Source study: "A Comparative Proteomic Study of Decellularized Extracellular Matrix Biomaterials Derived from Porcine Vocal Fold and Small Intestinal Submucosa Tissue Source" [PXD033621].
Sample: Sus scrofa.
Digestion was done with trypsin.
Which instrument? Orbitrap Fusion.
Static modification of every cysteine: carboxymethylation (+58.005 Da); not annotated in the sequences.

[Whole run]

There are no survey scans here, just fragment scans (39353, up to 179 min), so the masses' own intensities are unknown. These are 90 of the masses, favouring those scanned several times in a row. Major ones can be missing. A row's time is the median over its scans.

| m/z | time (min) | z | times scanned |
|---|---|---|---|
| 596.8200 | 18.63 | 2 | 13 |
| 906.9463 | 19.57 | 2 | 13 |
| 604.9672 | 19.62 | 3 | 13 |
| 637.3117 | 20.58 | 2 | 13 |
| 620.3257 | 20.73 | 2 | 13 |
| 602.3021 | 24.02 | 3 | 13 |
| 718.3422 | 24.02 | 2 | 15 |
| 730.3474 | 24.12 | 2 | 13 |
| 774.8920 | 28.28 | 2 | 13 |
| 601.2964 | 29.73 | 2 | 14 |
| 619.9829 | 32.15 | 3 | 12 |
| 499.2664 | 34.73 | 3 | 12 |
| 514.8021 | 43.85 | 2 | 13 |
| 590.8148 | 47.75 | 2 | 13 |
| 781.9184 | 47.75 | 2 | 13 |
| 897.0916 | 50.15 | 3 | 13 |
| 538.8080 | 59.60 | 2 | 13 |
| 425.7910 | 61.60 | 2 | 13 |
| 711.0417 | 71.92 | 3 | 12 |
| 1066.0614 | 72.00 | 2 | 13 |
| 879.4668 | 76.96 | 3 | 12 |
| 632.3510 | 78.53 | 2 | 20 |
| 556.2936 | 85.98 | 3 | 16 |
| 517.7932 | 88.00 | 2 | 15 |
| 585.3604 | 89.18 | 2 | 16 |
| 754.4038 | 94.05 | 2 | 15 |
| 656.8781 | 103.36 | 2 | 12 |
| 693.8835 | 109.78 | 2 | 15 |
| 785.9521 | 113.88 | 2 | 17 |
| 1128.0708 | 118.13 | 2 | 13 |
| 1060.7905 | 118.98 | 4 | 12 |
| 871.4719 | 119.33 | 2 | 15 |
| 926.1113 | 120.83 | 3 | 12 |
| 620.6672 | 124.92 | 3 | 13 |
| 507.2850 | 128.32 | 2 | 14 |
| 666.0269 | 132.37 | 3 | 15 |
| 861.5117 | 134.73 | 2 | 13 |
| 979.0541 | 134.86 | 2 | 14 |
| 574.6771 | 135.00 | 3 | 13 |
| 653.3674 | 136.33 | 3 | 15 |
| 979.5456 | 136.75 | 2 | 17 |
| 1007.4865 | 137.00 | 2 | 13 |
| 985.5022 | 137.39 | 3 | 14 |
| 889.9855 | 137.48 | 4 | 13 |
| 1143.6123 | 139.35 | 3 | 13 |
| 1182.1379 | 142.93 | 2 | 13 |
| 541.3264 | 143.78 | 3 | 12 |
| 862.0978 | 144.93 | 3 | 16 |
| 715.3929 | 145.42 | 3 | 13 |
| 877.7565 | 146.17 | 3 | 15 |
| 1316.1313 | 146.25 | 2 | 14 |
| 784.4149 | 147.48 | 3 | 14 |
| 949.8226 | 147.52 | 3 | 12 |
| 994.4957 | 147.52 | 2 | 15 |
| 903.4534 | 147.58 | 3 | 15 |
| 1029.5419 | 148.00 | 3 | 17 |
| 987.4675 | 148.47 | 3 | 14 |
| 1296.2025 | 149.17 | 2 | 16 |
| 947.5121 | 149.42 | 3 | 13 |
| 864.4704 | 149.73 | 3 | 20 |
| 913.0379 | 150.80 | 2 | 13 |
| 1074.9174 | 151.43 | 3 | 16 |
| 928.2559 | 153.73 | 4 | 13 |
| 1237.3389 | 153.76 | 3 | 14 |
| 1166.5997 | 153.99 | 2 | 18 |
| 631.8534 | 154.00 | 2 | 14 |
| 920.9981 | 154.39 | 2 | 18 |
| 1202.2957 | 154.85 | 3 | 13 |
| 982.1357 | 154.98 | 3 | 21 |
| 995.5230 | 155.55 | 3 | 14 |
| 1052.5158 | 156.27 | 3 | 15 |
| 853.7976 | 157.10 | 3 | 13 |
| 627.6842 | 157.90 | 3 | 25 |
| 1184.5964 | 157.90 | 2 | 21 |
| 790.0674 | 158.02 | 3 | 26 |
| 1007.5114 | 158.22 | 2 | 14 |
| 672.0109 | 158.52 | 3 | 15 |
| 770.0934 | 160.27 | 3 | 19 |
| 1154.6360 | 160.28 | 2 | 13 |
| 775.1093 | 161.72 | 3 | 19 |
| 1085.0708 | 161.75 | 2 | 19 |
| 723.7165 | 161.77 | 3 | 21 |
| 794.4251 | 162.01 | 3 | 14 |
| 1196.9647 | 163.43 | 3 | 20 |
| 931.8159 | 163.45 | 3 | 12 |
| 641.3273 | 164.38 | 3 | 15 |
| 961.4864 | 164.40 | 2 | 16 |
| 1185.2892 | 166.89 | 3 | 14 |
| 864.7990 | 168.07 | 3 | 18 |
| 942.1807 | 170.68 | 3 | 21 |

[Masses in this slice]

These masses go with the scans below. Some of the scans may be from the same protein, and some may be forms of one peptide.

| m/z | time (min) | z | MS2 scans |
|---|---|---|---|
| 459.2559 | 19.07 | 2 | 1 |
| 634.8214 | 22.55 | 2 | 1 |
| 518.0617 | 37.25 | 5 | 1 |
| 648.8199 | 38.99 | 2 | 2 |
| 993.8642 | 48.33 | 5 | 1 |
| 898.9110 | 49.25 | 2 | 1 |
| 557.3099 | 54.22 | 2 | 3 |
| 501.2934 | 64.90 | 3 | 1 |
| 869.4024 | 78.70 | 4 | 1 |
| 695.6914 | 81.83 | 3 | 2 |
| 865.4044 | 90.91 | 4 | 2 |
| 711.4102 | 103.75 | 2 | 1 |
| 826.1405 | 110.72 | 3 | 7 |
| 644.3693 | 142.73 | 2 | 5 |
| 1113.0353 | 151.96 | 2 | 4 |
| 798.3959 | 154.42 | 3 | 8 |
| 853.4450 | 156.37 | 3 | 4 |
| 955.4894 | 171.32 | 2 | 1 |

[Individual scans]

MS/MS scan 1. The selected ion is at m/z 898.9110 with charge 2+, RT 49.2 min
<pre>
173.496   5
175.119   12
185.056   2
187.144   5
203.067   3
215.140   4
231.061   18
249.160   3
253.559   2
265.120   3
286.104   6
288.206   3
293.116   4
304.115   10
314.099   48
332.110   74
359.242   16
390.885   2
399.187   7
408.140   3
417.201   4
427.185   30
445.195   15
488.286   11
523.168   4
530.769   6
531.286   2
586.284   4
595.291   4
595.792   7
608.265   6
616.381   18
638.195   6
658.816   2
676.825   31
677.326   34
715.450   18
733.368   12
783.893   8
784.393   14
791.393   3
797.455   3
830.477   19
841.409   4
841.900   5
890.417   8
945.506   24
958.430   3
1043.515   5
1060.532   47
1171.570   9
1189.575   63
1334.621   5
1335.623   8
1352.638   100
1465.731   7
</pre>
Peaks accounted for: 175.119: y1 +R; 288.206: y2 +I; 359.242: y3 +A; 488.286: y4 +E; 616.381: y5 +K; 715.450: y6 +V; 830.477: y7 +D; 945.506: y8 +D; 1060.532: y9 +D; 530.769: y9^2; 1189.575: y10 +E; 595.291: y10^2; 1352.638: y11 +Y; 676.825: y11^2; 1465.731: y12 +I; 733.368: y12^2; 783.893: y13^2 +T; 841.409: y14^2 +D; 231.061: b2 +DD; 332.110: b3 +T; 445.195: b4 +I; 608.265: b5 +Y; 1043.515: y9-17; 1171.570: y10-18; 586.284: y10-18^2; 1334.621: y11-18; 1335.623: y11-17; 314.099: b3-18; 427.185: b4-18; 203.067: a2; 304.115: a3; 417.201: a4; 187.144: internal TI-28; 215.140: internal TI; 265.120: internal YE-28; 293.116: internal YE; 408.140: internal YED; 523.168: internal YEDD; 677.326: y11^2+i; 784.393: y13^2+i
Call: DDTIYEDDDVKEAIR
How sure: high
From: Cytochrome b-c1 complex subunit 7 (UQCRB, A0A4X1U2M7)

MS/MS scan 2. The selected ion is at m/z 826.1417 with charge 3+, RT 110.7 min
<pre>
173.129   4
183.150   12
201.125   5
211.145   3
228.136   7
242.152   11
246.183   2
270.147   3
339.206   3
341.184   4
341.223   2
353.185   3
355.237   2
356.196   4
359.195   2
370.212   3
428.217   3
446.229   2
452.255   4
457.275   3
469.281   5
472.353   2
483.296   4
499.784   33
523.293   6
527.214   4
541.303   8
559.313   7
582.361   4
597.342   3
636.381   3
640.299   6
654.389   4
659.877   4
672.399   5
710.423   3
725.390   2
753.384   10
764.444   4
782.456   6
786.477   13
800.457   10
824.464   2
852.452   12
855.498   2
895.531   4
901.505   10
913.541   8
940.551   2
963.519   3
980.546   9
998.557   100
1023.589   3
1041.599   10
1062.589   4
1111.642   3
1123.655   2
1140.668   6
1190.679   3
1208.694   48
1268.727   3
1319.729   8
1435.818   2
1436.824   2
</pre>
Peaks accounted for: nothing assigned
Call: none found

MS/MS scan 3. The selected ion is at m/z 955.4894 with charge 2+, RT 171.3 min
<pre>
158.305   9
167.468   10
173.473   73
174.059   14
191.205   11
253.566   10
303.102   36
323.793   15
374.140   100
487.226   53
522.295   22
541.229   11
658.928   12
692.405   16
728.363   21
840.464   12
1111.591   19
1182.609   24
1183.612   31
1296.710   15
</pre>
Peaks accounted for: 522.295: y4; 692.405: y6 +AV; 1111.591: y10; 1182.609: y11 +A; 174.059: b1 +[Acetyl]-M; 303.102: b2 +E; 374.140: b3 +A; 487.226: b4 +L; 728.363: b6 +QL; 1183.612: y11+i
Call: [Acetyl]-MEALQLANSAFAVDLFK
How sure: high
From: Serpin B5 (SERPINB5, F1SMW3)

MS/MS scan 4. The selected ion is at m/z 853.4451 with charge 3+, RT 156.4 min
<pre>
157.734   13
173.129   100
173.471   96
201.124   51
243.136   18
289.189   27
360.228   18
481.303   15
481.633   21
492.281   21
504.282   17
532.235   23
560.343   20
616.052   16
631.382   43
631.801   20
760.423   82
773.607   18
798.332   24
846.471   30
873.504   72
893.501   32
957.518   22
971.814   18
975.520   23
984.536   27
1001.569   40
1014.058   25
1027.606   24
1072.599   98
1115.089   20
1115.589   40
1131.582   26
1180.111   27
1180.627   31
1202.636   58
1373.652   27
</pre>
Peaks accounted for: 289.189: y3 +AAK; 360.228: y4 +A; 560.343: y6 +SL; 631.382: y7 +A; 760.423: y8 +E; 873.504: y9 +L; 1001.569: y10 +Q; 1072.599: y11 +A; 957.518: y18^2; 1014.058: y19^2 +L; 1115.089: y21^2 +SD; 201.124: b2 +SL; 1373.652: b12; 984.536: y10-17; 492.281: y10-18^2; 173.129: a2; 243.136: internal LE; 1115.589: y21^2+i
Call: SLESDLEDLKDQIAQLEASLAAAK
How sure: high
From: Lamin-B1 (LMNB1, A0A4X1UHX7)
Apparently also in the isolation window: YATQLQQIQGLIGGLETQLSELR, 3+, precursor 853.80. Ions: 504.282: y4; 846.471: y7; 975.520: y8; 1131.582: b10

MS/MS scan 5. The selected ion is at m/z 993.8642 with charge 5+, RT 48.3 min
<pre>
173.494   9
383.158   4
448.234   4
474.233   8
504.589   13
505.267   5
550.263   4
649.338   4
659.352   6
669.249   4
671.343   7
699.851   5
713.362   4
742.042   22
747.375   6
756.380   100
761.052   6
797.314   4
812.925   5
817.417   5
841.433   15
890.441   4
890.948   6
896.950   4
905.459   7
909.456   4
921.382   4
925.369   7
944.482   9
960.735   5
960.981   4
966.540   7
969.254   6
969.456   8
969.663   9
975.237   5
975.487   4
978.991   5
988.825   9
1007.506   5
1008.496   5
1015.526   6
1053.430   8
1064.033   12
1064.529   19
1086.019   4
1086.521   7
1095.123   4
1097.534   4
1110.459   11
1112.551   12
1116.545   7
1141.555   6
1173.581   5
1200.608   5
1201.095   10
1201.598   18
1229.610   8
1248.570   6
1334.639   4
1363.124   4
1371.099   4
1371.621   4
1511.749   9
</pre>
Peaks accounted for: nothing assigned
Call: unassigned

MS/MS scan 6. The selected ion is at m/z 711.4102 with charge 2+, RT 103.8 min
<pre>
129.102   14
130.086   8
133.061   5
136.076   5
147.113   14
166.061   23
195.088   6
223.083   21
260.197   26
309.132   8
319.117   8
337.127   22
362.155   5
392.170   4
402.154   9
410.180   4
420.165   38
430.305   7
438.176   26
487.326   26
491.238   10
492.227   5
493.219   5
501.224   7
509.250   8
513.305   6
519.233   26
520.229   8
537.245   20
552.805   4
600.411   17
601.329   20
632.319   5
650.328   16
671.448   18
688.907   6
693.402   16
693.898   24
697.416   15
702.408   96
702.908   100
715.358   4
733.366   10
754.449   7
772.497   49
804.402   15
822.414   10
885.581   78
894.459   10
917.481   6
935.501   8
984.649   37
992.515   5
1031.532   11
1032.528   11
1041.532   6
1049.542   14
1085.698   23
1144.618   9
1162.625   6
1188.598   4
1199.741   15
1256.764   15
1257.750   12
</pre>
Peaks accounted for: 147.113: y1 +K; 260.197: y2 +L; 430.305: y4 +GI; 487.326: y5 +G; 600.411: y6 +L; 671.448: y7 +A; 772.497: y8 +T; 885.581: y9 +L; 984.649: y10 +V; 1085.698: y11 +T; 1199.741: y12 +N; 1256.764: y13 +G; 166.061: b1 +[Formyl]-H; 223.083: b2 +G; 337.127: b3 +N; 438.176: b4 +T; 537.245: b5 +V; 650.328: b6 +L; 822.414: b8 +TA; 935.501: b9 +L; 992.515: b10 +G; 1049.542: b11 +G; 1162.625: b12 +I; 129.102: y1-18; 130.086: y1-17; 319.117: b3-18; 420.165: b4-18; 519.233: b5-18; 632.319: b6-18; 733.366: b7-18; 804.402: b8-18; 917.481: b9-18; 1031.532: b11-18; 1144.618: b12-18; 195.088: a2; 309.132: a3; 410.180: a4; 509.250: a5; 702.408: precursor-18^2; 702.908: precursor-18^2+i; 1032.528: b11-18+i
Call: [Formyl]-HGNTVLTALGGILK
How sure: fairly high
From: Myoglobin (MB, P02189)

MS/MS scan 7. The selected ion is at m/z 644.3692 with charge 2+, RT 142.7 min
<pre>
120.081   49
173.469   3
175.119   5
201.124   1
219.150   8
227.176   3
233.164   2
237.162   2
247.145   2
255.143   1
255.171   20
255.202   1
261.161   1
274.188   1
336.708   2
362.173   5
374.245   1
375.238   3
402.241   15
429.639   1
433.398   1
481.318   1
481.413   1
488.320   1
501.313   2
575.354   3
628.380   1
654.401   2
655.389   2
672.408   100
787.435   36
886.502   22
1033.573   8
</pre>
Peaks accounted for: 175.119: y1 +R; 274.188: y2 +V; 375.238: y3 +T; 488.320: y4 +L; 575.354: y5 +S; 672.408: y6 +P; 336.708: y6^2; 787.435: y7 +D; 886.502: y8 +V; 1033.573: y9 +F; 255.171: b2 +[Formyl]-IL; 402.241: b3 +F; 501.313: b4 +V; 654.401: y6-18; 655.389: y6-17; 237.162: b2-18; 227.176: a2; 374.245: a3; 201.124: internal SL; 219.150: internal FV-28; 233.164: internal LF-28; 247.145: internal FV; 261.161: internal LF; 362.173: internal FVD; 120.081: imm F
Call: [Formyl]-ILFVDPSLTVR
How sure: fairly high
From: Anterior gradient 2, protein disulphide isomerase family member (AGR2, A0A8W4FA10)

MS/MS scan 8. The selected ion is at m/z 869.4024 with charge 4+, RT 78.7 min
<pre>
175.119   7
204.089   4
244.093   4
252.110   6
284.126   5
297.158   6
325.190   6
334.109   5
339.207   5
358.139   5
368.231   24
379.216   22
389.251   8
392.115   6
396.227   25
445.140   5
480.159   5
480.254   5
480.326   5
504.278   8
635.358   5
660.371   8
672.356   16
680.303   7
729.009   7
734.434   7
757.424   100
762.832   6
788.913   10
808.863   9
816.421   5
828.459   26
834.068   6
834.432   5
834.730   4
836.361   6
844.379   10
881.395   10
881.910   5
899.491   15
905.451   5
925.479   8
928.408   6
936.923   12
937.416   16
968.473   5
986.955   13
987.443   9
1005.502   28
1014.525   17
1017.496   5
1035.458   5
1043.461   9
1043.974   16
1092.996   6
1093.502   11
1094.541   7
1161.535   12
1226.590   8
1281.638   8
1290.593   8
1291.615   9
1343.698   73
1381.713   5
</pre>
Peaks accounted for: 175.119: y1 +R; 389.251: y3 +LT; 504.278: y4 +D; 660.371: y6 +GV; 757.424: y7 +P; 379.216: y7^2; 828.459: y8 +A; 899.491: y9 +A; 1014.525: y10 +D; 1161.535: y11 +M[Oxidation]; 1290.593: y12 +E; 252.110: b2 +NH; 808.863: b13^2; 844.379: b14^2 +A; 936.923: b16^2 +GQ; 1043.461: b18^2 +VN; 1092.996: b19^2 +V; 729.009: b19^3; 928.408: b16-17^2; 297.158: internal AAPG; 325.190: internal APGV; 334.109: internal M[Oxidation]DA; 392.115: internal EM[Oxidation]D; 1093.502: b19^2+i
Call: NHEEEMKEFSNQLAGQVNVEM[Oxidation]DAAPGVDLTR
How sure: high
From: Keratin 19 (KRT15, A0A8D1NZW0) (or a close relative)

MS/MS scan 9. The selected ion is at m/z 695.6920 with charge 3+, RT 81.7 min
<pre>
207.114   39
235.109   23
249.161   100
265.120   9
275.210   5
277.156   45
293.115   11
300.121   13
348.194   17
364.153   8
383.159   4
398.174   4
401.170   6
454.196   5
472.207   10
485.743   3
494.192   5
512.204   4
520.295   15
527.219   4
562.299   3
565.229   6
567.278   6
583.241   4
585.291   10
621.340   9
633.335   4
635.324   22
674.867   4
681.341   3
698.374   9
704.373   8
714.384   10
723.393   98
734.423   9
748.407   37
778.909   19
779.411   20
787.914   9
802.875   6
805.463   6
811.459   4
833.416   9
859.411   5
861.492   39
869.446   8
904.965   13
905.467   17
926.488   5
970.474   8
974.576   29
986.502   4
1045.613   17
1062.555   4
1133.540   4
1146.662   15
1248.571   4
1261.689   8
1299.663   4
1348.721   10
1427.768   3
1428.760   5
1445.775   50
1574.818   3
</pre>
Peaks accounted for: 275.210: y2 +KK; 520.295: y4 +NM; 635.324: y5 +D; 748.407: y6 +L; 861.492: y7 +L; 974.576: y8 +L; 1045.613: y9 +A; 1146.662: y10 +T; 1261.689: y11 +D; 1348.721: y12 +S; 674.867: y12^2; 1445.775: y13 +P; 723.393: y13^2; 1574.818: y14 +E; 787.914: y14^2; 869.446: y15^2 +Y; 904.965: y16^2 +A; 986.502: y17^2 +Y; 277.156: b2 +LY; 348.194: b3 +A; 1427.768: y13-18; 1428.760: y13-17; 714.384: y13-18^2; 778.909: y14-18^2; 249.161: a2; 207.114: internal YA-28; 235.109: internal YA; 265.120: internal YE-28; 293.115: internal YE; 300.121: internal PSD; 364.153: internal AYE; 398.174: internal YAY; 401.170: internal PSDT; 472.207: internal PSDTA; 527.219: internal YAYE; 585.291: internal PSDTAL; 779.411: y14-18^2+i; 905.467: y16^2+i
Call: LYAYEPSDTALLLDNMKK
How sure: high
From: Anterior gradient 2, protein disulphide isomerase family member (AGR2, A0A8W4FA10)

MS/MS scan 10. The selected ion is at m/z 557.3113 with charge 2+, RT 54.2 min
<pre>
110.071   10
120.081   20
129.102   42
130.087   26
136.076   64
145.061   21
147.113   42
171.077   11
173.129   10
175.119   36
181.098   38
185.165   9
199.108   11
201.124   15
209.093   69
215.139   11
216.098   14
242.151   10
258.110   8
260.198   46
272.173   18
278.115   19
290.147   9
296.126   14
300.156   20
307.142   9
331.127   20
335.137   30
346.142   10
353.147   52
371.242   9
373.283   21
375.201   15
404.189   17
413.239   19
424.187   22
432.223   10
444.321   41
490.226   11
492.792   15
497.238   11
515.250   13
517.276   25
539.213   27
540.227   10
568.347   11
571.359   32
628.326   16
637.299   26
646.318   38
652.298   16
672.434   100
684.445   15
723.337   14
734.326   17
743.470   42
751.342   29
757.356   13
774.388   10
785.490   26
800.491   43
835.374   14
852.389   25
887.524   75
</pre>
Peaks accounted for: 147.113: y1 +K; 260.198: y2 +L; 373.283: y3 +L; 444.321: y4 +A; 672.434: y6 +DI; 743.470: y7 +A; 800.491: y8 +G; 887.524: y9 +S; 492.792: y10^2 +P; 129.102: y1-18; 130.087: y1-17; 209.093: b2-18; 296.126: b3-18; 353.147: b4-18; 424.187: b5-18; 539.213: b6-18; 652.298: b7-18; 723.337: b8-18; 199.108: a2; 145.061: internal SG; 216.098: internal SGA; 300.156: internal ADI; 331.127: internal SGAD; 413.239: internal DIAL
Call: EPSGADIALLK
How sure: high
From: a variant or close relative of Plasminogen (PLG, P06867)

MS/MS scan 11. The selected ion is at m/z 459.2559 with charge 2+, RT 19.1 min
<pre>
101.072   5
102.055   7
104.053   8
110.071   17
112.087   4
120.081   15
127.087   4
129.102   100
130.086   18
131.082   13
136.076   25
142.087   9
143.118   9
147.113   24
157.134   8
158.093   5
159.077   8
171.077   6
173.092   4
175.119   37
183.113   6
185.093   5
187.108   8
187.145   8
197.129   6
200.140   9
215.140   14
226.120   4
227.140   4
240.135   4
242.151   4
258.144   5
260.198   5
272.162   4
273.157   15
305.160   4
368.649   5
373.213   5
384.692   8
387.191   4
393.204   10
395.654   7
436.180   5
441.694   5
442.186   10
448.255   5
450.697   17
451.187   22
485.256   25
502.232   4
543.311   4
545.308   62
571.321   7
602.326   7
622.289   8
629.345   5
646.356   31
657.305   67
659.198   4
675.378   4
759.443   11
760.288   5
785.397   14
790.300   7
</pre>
Peaks accounted for: 175.119: y1 +R; 545.308: y4 +QT[Formyl]L; 273.157: y4^2; 646.356: y5 +T; 759.443: y6 +L; 159.077: b2 +AS; 272.162: b3 +L; 373.213: b4 +T; 158.093: y1-17; 131.082: a2; 101.072: imm Q; 112.087: imm R-17
Call: ASLTQT[Formyl]LR
How sure: fairly high
From: Sushi domain-containing protein (CD55, A0A8D1VVP0)

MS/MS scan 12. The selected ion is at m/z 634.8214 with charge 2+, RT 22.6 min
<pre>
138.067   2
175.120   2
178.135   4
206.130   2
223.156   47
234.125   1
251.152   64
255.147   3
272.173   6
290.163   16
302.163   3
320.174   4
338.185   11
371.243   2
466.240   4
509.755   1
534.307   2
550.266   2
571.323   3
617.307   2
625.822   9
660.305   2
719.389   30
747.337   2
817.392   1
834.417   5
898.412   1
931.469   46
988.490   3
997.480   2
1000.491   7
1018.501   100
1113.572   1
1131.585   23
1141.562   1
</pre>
Peaks accounted for: 175.120: y1 +R; 272.173: y2 +P; 371.243: y3 +V; 534.307: y4 +Y; 719.389: y6 +GQ; 834.417: y7 +D; 931.469: y8 +P; 466.240: y8^2; 1018.501: y9 +S; 509.755: y9^2; 1131.585: y10 +L; 251.152: b2 +HL; 338.185: b3 +S; 550.266: b5 +PD; 898.412: b8 +GQY; 997.480: b9 +V; 255.147: y2-17; 817.392: y7-17; 1000.491: y9-18; 1113.572: y10-18; 320.174: b3-18; 223.156: a2; 625.822: precursor-18^2; 660.305: internal PDGQYV
Call: HLSPDGQYVPR
How sure: high
From: Anterior gradient 2, protein disulphide isomerase family member (AGR2, A0A8W4FA10)

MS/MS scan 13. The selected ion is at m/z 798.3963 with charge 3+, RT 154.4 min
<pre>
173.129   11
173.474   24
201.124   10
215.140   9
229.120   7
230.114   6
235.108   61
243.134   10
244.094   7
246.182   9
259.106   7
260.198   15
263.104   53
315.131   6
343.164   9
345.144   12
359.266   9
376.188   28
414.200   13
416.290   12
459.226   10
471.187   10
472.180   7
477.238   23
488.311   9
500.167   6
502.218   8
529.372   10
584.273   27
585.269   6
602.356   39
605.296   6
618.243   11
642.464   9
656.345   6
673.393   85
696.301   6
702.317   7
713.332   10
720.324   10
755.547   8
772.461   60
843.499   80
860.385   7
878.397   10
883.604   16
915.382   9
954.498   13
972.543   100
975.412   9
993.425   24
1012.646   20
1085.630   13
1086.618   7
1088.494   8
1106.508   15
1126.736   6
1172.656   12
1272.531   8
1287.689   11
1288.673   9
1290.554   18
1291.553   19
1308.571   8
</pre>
Peaks accounted for: 260.198: y2 +LK; 359.266: y3 +V; 488.311: y4 +E; 602.356: y5 +N; 673.393: y6 +A; 772.461: y7 +V; 843.499: y8 +A; 972.543: y9 +E; 1085.630: y10 +I; 1172.656: y11 +S; 1287.689: y12 +D; 263.104: b2 +DF; 376.188: b3 +L; 477.238: b4 +T; 605.296: b5 +Q; 720.324: b6 +D; 878.397: b8 +SA; 993.425: b9 +D; 1106.508: b10 +L; 1308.571: b12 +DS; 459.226: b4-18; 702.317: b6-18; 860.385: b8-18; 975.412: b9-18; 1088.494: b10-18; 1290.554: b12-18; 1291.553: b12-17; 235.108: a2; 173.129: internal SI-28; 201.124: internal SI; 215.140: internal LT; 229.120: internal DL; 230.114: internal TQ; 243.134: internal IE; 244.094: internal QD; 315.131: internal ANE; 343.164: internal NEV; 345.144: internal TQD; 414.200: internal VANE
Call: DFLTQDSADLDSIEAVANEVLK
How sure: high
From: Laminin subunit beta-1 (A0A8D1QYF3)

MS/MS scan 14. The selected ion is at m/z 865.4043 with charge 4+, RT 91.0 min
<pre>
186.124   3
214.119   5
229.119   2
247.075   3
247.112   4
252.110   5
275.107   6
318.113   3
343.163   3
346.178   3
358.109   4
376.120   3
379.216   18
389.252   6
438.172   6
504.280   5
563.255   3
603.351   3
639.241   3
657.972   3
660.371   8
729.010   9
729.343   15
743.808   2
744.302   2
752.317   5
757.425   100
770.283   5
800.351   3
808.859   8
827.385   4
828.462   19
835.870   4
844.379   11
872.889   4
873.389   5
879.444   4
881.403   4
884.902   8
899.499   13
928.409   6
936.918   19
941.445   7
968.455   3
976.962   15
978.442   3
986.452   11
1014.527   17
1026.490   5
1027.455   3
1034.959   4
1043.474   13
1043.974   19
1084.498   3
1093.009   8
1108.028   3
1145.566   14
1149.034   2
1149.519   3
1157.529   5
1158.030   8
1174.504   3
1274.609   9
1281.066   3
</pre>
Compared with scan 8, this peptide measures about 15.99 Da lighter. The peaks in common include that scan's y3, y4, y6, y7, y7^2, y8, y9 and y10. Moved by the same mass: scan 8's y11 to 1145.566, y12 to 1274.609.
Peaks accounted for: 389.252: y3 +LTR; 504.280: y4 +D; 603.351: y5 +V; 660.371: y6 +G; 757.425: y7 +P; 379.216: y7^2; 828.462: y8 +A; 899.499: y9 +A; 1014.527: y10 +D; 1145.566: y11 +M; 1274.609: y12 +E; 252.110: b2 +NH; 639.241: b5 +EEE; 770.283: b6 +M; 752.317: b12^2; 808.859: b13^2 +L; 844.379: b14^2 +A; 563.255: b14^3; 872.889: b15^2 +G; 936.918: b16^2 +Q; 986.452: b17^2 +V; 657.972: b17^3; 1043.474: b18^2 +N; 1093.009: b19^2 +V; 729.010: b19^3; 1157.529: b20^2 +E; 186.124: y3-18^2; 743.808: b12-17^2; 800.351: b13-17^2; 835.870: b14-17^2; 928.409: b16-17^2; 1034.959: b18-17^2; 1084.498: b19-17^2; 214.119: internal VN; 229.119: internal VE; 247.075: internal MD; 318.113: internal MDA; 343.163: internal NVE; 358.109: internal EMD-18; 376.120: internal EMD; 729.343: b19^3+i; 873.389: b15^2+i; 1043.974: b18^2+i; 1158.030: b20^2+i
Call: NHEEEMKEFSNQLAGQVNVEMDAAPGVDLTR
How sure: high
From: Keratin 19 (KRT15, A0A8D1NZW0) (or a close relative)

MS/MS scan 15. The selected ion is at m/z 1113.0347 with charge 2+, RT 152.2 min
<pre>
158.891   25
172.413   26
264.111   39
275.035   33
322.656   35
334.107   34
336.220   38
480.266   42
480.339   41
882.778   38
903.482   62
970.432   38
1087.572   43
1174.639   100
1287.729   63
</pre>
Peaks accounted for: 903.482: y8; 1174.639: y11 +SAL; 1287.729: y12 +L; 334.107: b3 +AM[Oxidation]D
Call: AM[Oxidation]DFDQDVLSALAEVEQLSK
How sure: low
From: Laminin subunit beta-1 (A0A8D1QYF3), if the peptide is right

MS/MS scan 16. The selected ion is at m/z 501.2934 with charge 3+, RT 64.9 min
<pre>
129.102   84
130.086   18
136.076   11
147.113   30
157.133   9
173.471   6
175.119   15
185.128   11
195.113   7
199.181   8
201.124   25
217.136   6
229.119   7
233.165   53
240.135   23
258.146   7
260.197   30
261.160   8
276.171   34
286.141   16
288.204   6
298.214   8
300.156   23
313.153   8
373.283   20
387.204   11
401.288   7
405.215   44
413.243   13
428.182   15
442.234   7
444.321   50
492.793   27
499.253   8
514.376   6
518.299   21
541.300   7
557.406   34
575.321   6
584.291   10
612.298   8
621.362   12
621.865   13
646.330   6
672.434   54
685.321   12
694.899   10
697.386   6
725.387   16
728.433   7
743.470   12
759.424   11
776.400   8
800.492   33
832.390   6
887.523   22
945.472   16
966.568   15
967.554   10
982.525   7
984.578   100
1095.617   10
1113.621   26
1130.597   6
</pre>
Against scan 10, this peptide measures about 388.25 Da heavier. Recurring here: scan 10's y2, y3, y4, y6, y7, y8, y9 and y10^2.
Peaks accounted for: 147.113: y1 +K; 260.197: y2 +L; 373.283: y3 +L; 444.321: y4 +A; 557.406: y5 +I; 672.434: y6 +D; 743.470: y7 +A; 800.492: y8 +G; 887.523: y9 +S; 984.578: y10 +P; 492.793: y10^2; 1113.621: y11 +E; 621.362: y12^2 +K; 694.899: y13^2 +F; 261.160: b2 +LF; 518.299: b4 +KE; 945.472: b9; 129.102: y1-18; 130.086: y1-17; 966.568: y10-18; 967.554: y10-17; 1095.617: y11-18; 233.165: a2; 157.133: internal IA-28; 185.128: internal IA; 201.124: internal DI-28; 229.119: internal DI; 240.135: internal KE-18; 258.146: internal KE; 276.171: internal FK; 298.214: internal IAL; 300.156: internal ADI; 313.153: internal PSGA; 387.204: internal FKE-18; 405.215: internal FKE; 413.243: internal DIAL; 428.182: internal PSGAD; 442.234: internal KEPS; 621.865: y12^2+i
Call: LFKEPSGADIALLK
How sure: high
From: a variant or close relative of Plasminogen (PLG, P06867)

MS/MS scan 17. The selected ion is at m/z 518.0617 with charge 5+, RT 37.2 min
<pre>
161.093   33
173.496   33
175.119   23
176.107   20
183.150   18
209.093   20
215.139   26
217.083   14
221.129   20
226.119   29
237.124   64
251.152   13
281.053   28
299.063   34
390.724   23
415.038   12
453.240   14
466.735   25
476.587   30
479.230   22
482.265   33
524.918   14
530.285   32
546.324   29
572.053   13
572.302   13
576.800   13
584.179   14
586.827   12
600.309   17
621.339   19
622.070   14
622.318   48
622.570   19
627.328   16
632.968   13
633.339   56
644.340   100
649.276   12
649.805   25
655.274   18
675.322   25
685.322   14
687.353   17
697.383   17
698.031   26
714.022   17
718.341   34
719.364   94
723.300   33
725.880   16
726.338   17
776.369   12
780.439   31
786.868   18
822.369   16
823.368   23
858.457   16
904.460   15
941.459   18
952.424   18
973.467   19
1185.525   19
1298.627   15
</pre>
Peaks accounted for: 546.324: y5; 780.439: y7 +PH; 390.724: y7^2; 941.459: y8 +C; 1185.525: y10 +DE; 1298.627: y11 +L; 649.805: y11^2; 718.341: y12^2 +H; 479.230: y12^3; 786.868: y13^2 +H; 524.918: y13^3; 600.309: y15^3 +II; 973.467: y16^2 +M[Oxidation]; 719.364: y18^3 +PL; 776.369: b20^3; 161.093: a2
Call: TSNKPLM[Oxidation]IIHHLDECPHSQALK
How sure: high
From: Anterior gradient 2, protein disulphide isomerase family member (AGR2, A0A8W4FA10)

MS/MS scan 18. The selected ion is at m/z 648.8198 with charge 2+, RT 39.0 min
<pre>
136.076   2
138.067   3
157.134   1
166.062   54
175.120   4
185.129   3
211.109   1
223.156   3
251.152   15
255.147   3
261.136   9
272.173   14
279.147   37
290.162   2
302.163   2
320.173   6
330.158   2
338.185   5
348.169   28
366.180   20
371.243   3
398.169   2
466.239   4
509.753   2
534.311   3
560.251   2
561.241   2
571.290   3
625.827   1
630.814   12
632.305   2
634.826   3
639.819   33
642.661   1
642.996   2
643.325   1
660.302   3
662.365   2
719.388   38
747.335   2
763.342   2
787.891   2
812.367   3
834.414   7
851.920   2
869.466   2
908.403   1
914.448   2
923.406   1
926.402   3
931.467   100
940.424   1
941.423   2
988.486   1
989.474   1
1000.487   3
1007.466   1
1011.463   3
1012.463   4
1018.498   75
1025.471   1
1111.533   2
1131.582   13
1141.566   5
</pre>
Against scan 12, this peptide measures about 28.00 Da heavier. The peaks in common include scan 12's y4, y6, y7, y8, y8^2, y9, y9^2 and y10. Shifted by that mass: that scan's b2 to 279.147, b3 to 366.180, b8 to 926.402, b9 to 1025.471.
Peaks accounted for: 175.120: y1 +R; 272.173: y2 +P; 371.243: y3 +V; 534.311: y4 +Y; 662.365: y5 +Q; 719.388: y6 +G; 834.414: y7 +D; 931.467: y8 +P; 466.239: y8^2; 1018.498: y9 +S; 509.753: y9^2; 1131.582: y10 +L; 166.062: b1 +[Formyl]-H; 279.147: b2 +L; 366.180: b3 +S; 763.342: b7; 926.402: b8 +Y; 1025.471: b9 +V; 255.147: y2-17; 914.448: y8-17; 1000.487: y9-18; 261.136: b2-18; 348.169: b3-18; 560.251: b5-18; 1007.466: b9-18; 138.067: a1; 251.152: a2; 338.185: a3; 639.819: precursor-18^2; 398.169: internal PDGQ; 660.302: internal PDGQYV; 136.076: imm Y
Call: [Formyl]-HLSPDGQYVPR
How sure: fairly high
From: Anterior gradient 2, protein disulphide isomerase family member (AGR2, A0A8W4FA10)

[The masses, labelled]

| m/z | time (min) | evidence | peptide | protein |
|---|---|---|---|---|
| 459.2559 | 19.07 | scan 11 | ASLTQT[Formyl]LR | CD55 |
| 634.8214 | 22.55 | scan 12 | HLSPDGQYVPR | AGR2 |
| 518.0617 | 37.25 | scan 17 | TSNKPLM[Oxidation]IIHHLDECPHSQALK | AGR2 |
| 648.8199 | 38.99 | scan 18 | [Formyl]-HLSPDGQYVPR | AGR2 |
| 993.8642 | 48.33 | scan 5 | no label | - |
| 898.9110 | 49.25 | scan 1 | DDTIYEDDDVKEAIR | UQCRB |
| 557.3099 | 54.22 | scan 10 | EPSGADIALLK | a variant or close relative of PLG |
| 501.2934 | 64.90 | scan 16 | LFKEPSGADIALLK | a variant or close relative of PLG |
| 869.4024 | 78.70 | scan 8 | NHEEEMKEFSNQLAGQVNVEM[Oxidation]DAAPGVDLTR | KRT15 (or a close relative) |
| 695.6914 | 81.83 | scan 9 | LYAYEPSDTALLLDNMKK | AGR2 |
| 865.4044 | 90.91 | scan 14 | NHEEEMKEFSNQLAGQVNVEMDAAPGVDLTR | KRT15 (or a close relative) |
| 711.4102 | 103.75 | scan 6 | [Formyl]-HGNTVLTALGGILK | MB |
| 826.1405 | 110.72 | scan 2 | no label | - |
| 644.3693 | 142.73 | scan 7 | [Formyl]-ILFVDPSLTVR | AGR2 |
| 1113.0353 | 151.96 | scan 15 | AM[Oxidation]DFDQDVLSALAEVEQLSK (uncertain) | Laminin subunit beta-1 (A0A8D1QYF3), if the peptide is right |
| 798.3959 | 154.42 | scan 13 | DFLTQDSADLDSIEAVANEVLK | Laminin subunit beta-1 (A0A8D1QYF3) |
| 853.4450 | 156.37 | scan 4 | SLESDLEDLKDQIAQLEASLAAAK | LMNB1 |
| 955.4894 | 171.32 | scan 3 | [Acetyl]-MEALQLANSAFAVDLFK | SERPINB5 |

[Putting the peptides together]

- Scans 7, 9, 12, 17 and 18: 4 peptides of Anterior gradient 2, protein disulphide isomerase family member (AGR2, A0A8W4FA10). These scans cover residues 67-88, 117-138 and 149-166 of its 213 residues.
- Scans 10 and 16: 2 peptides of Plasminogen (PLG, P06867) or of its close relatives.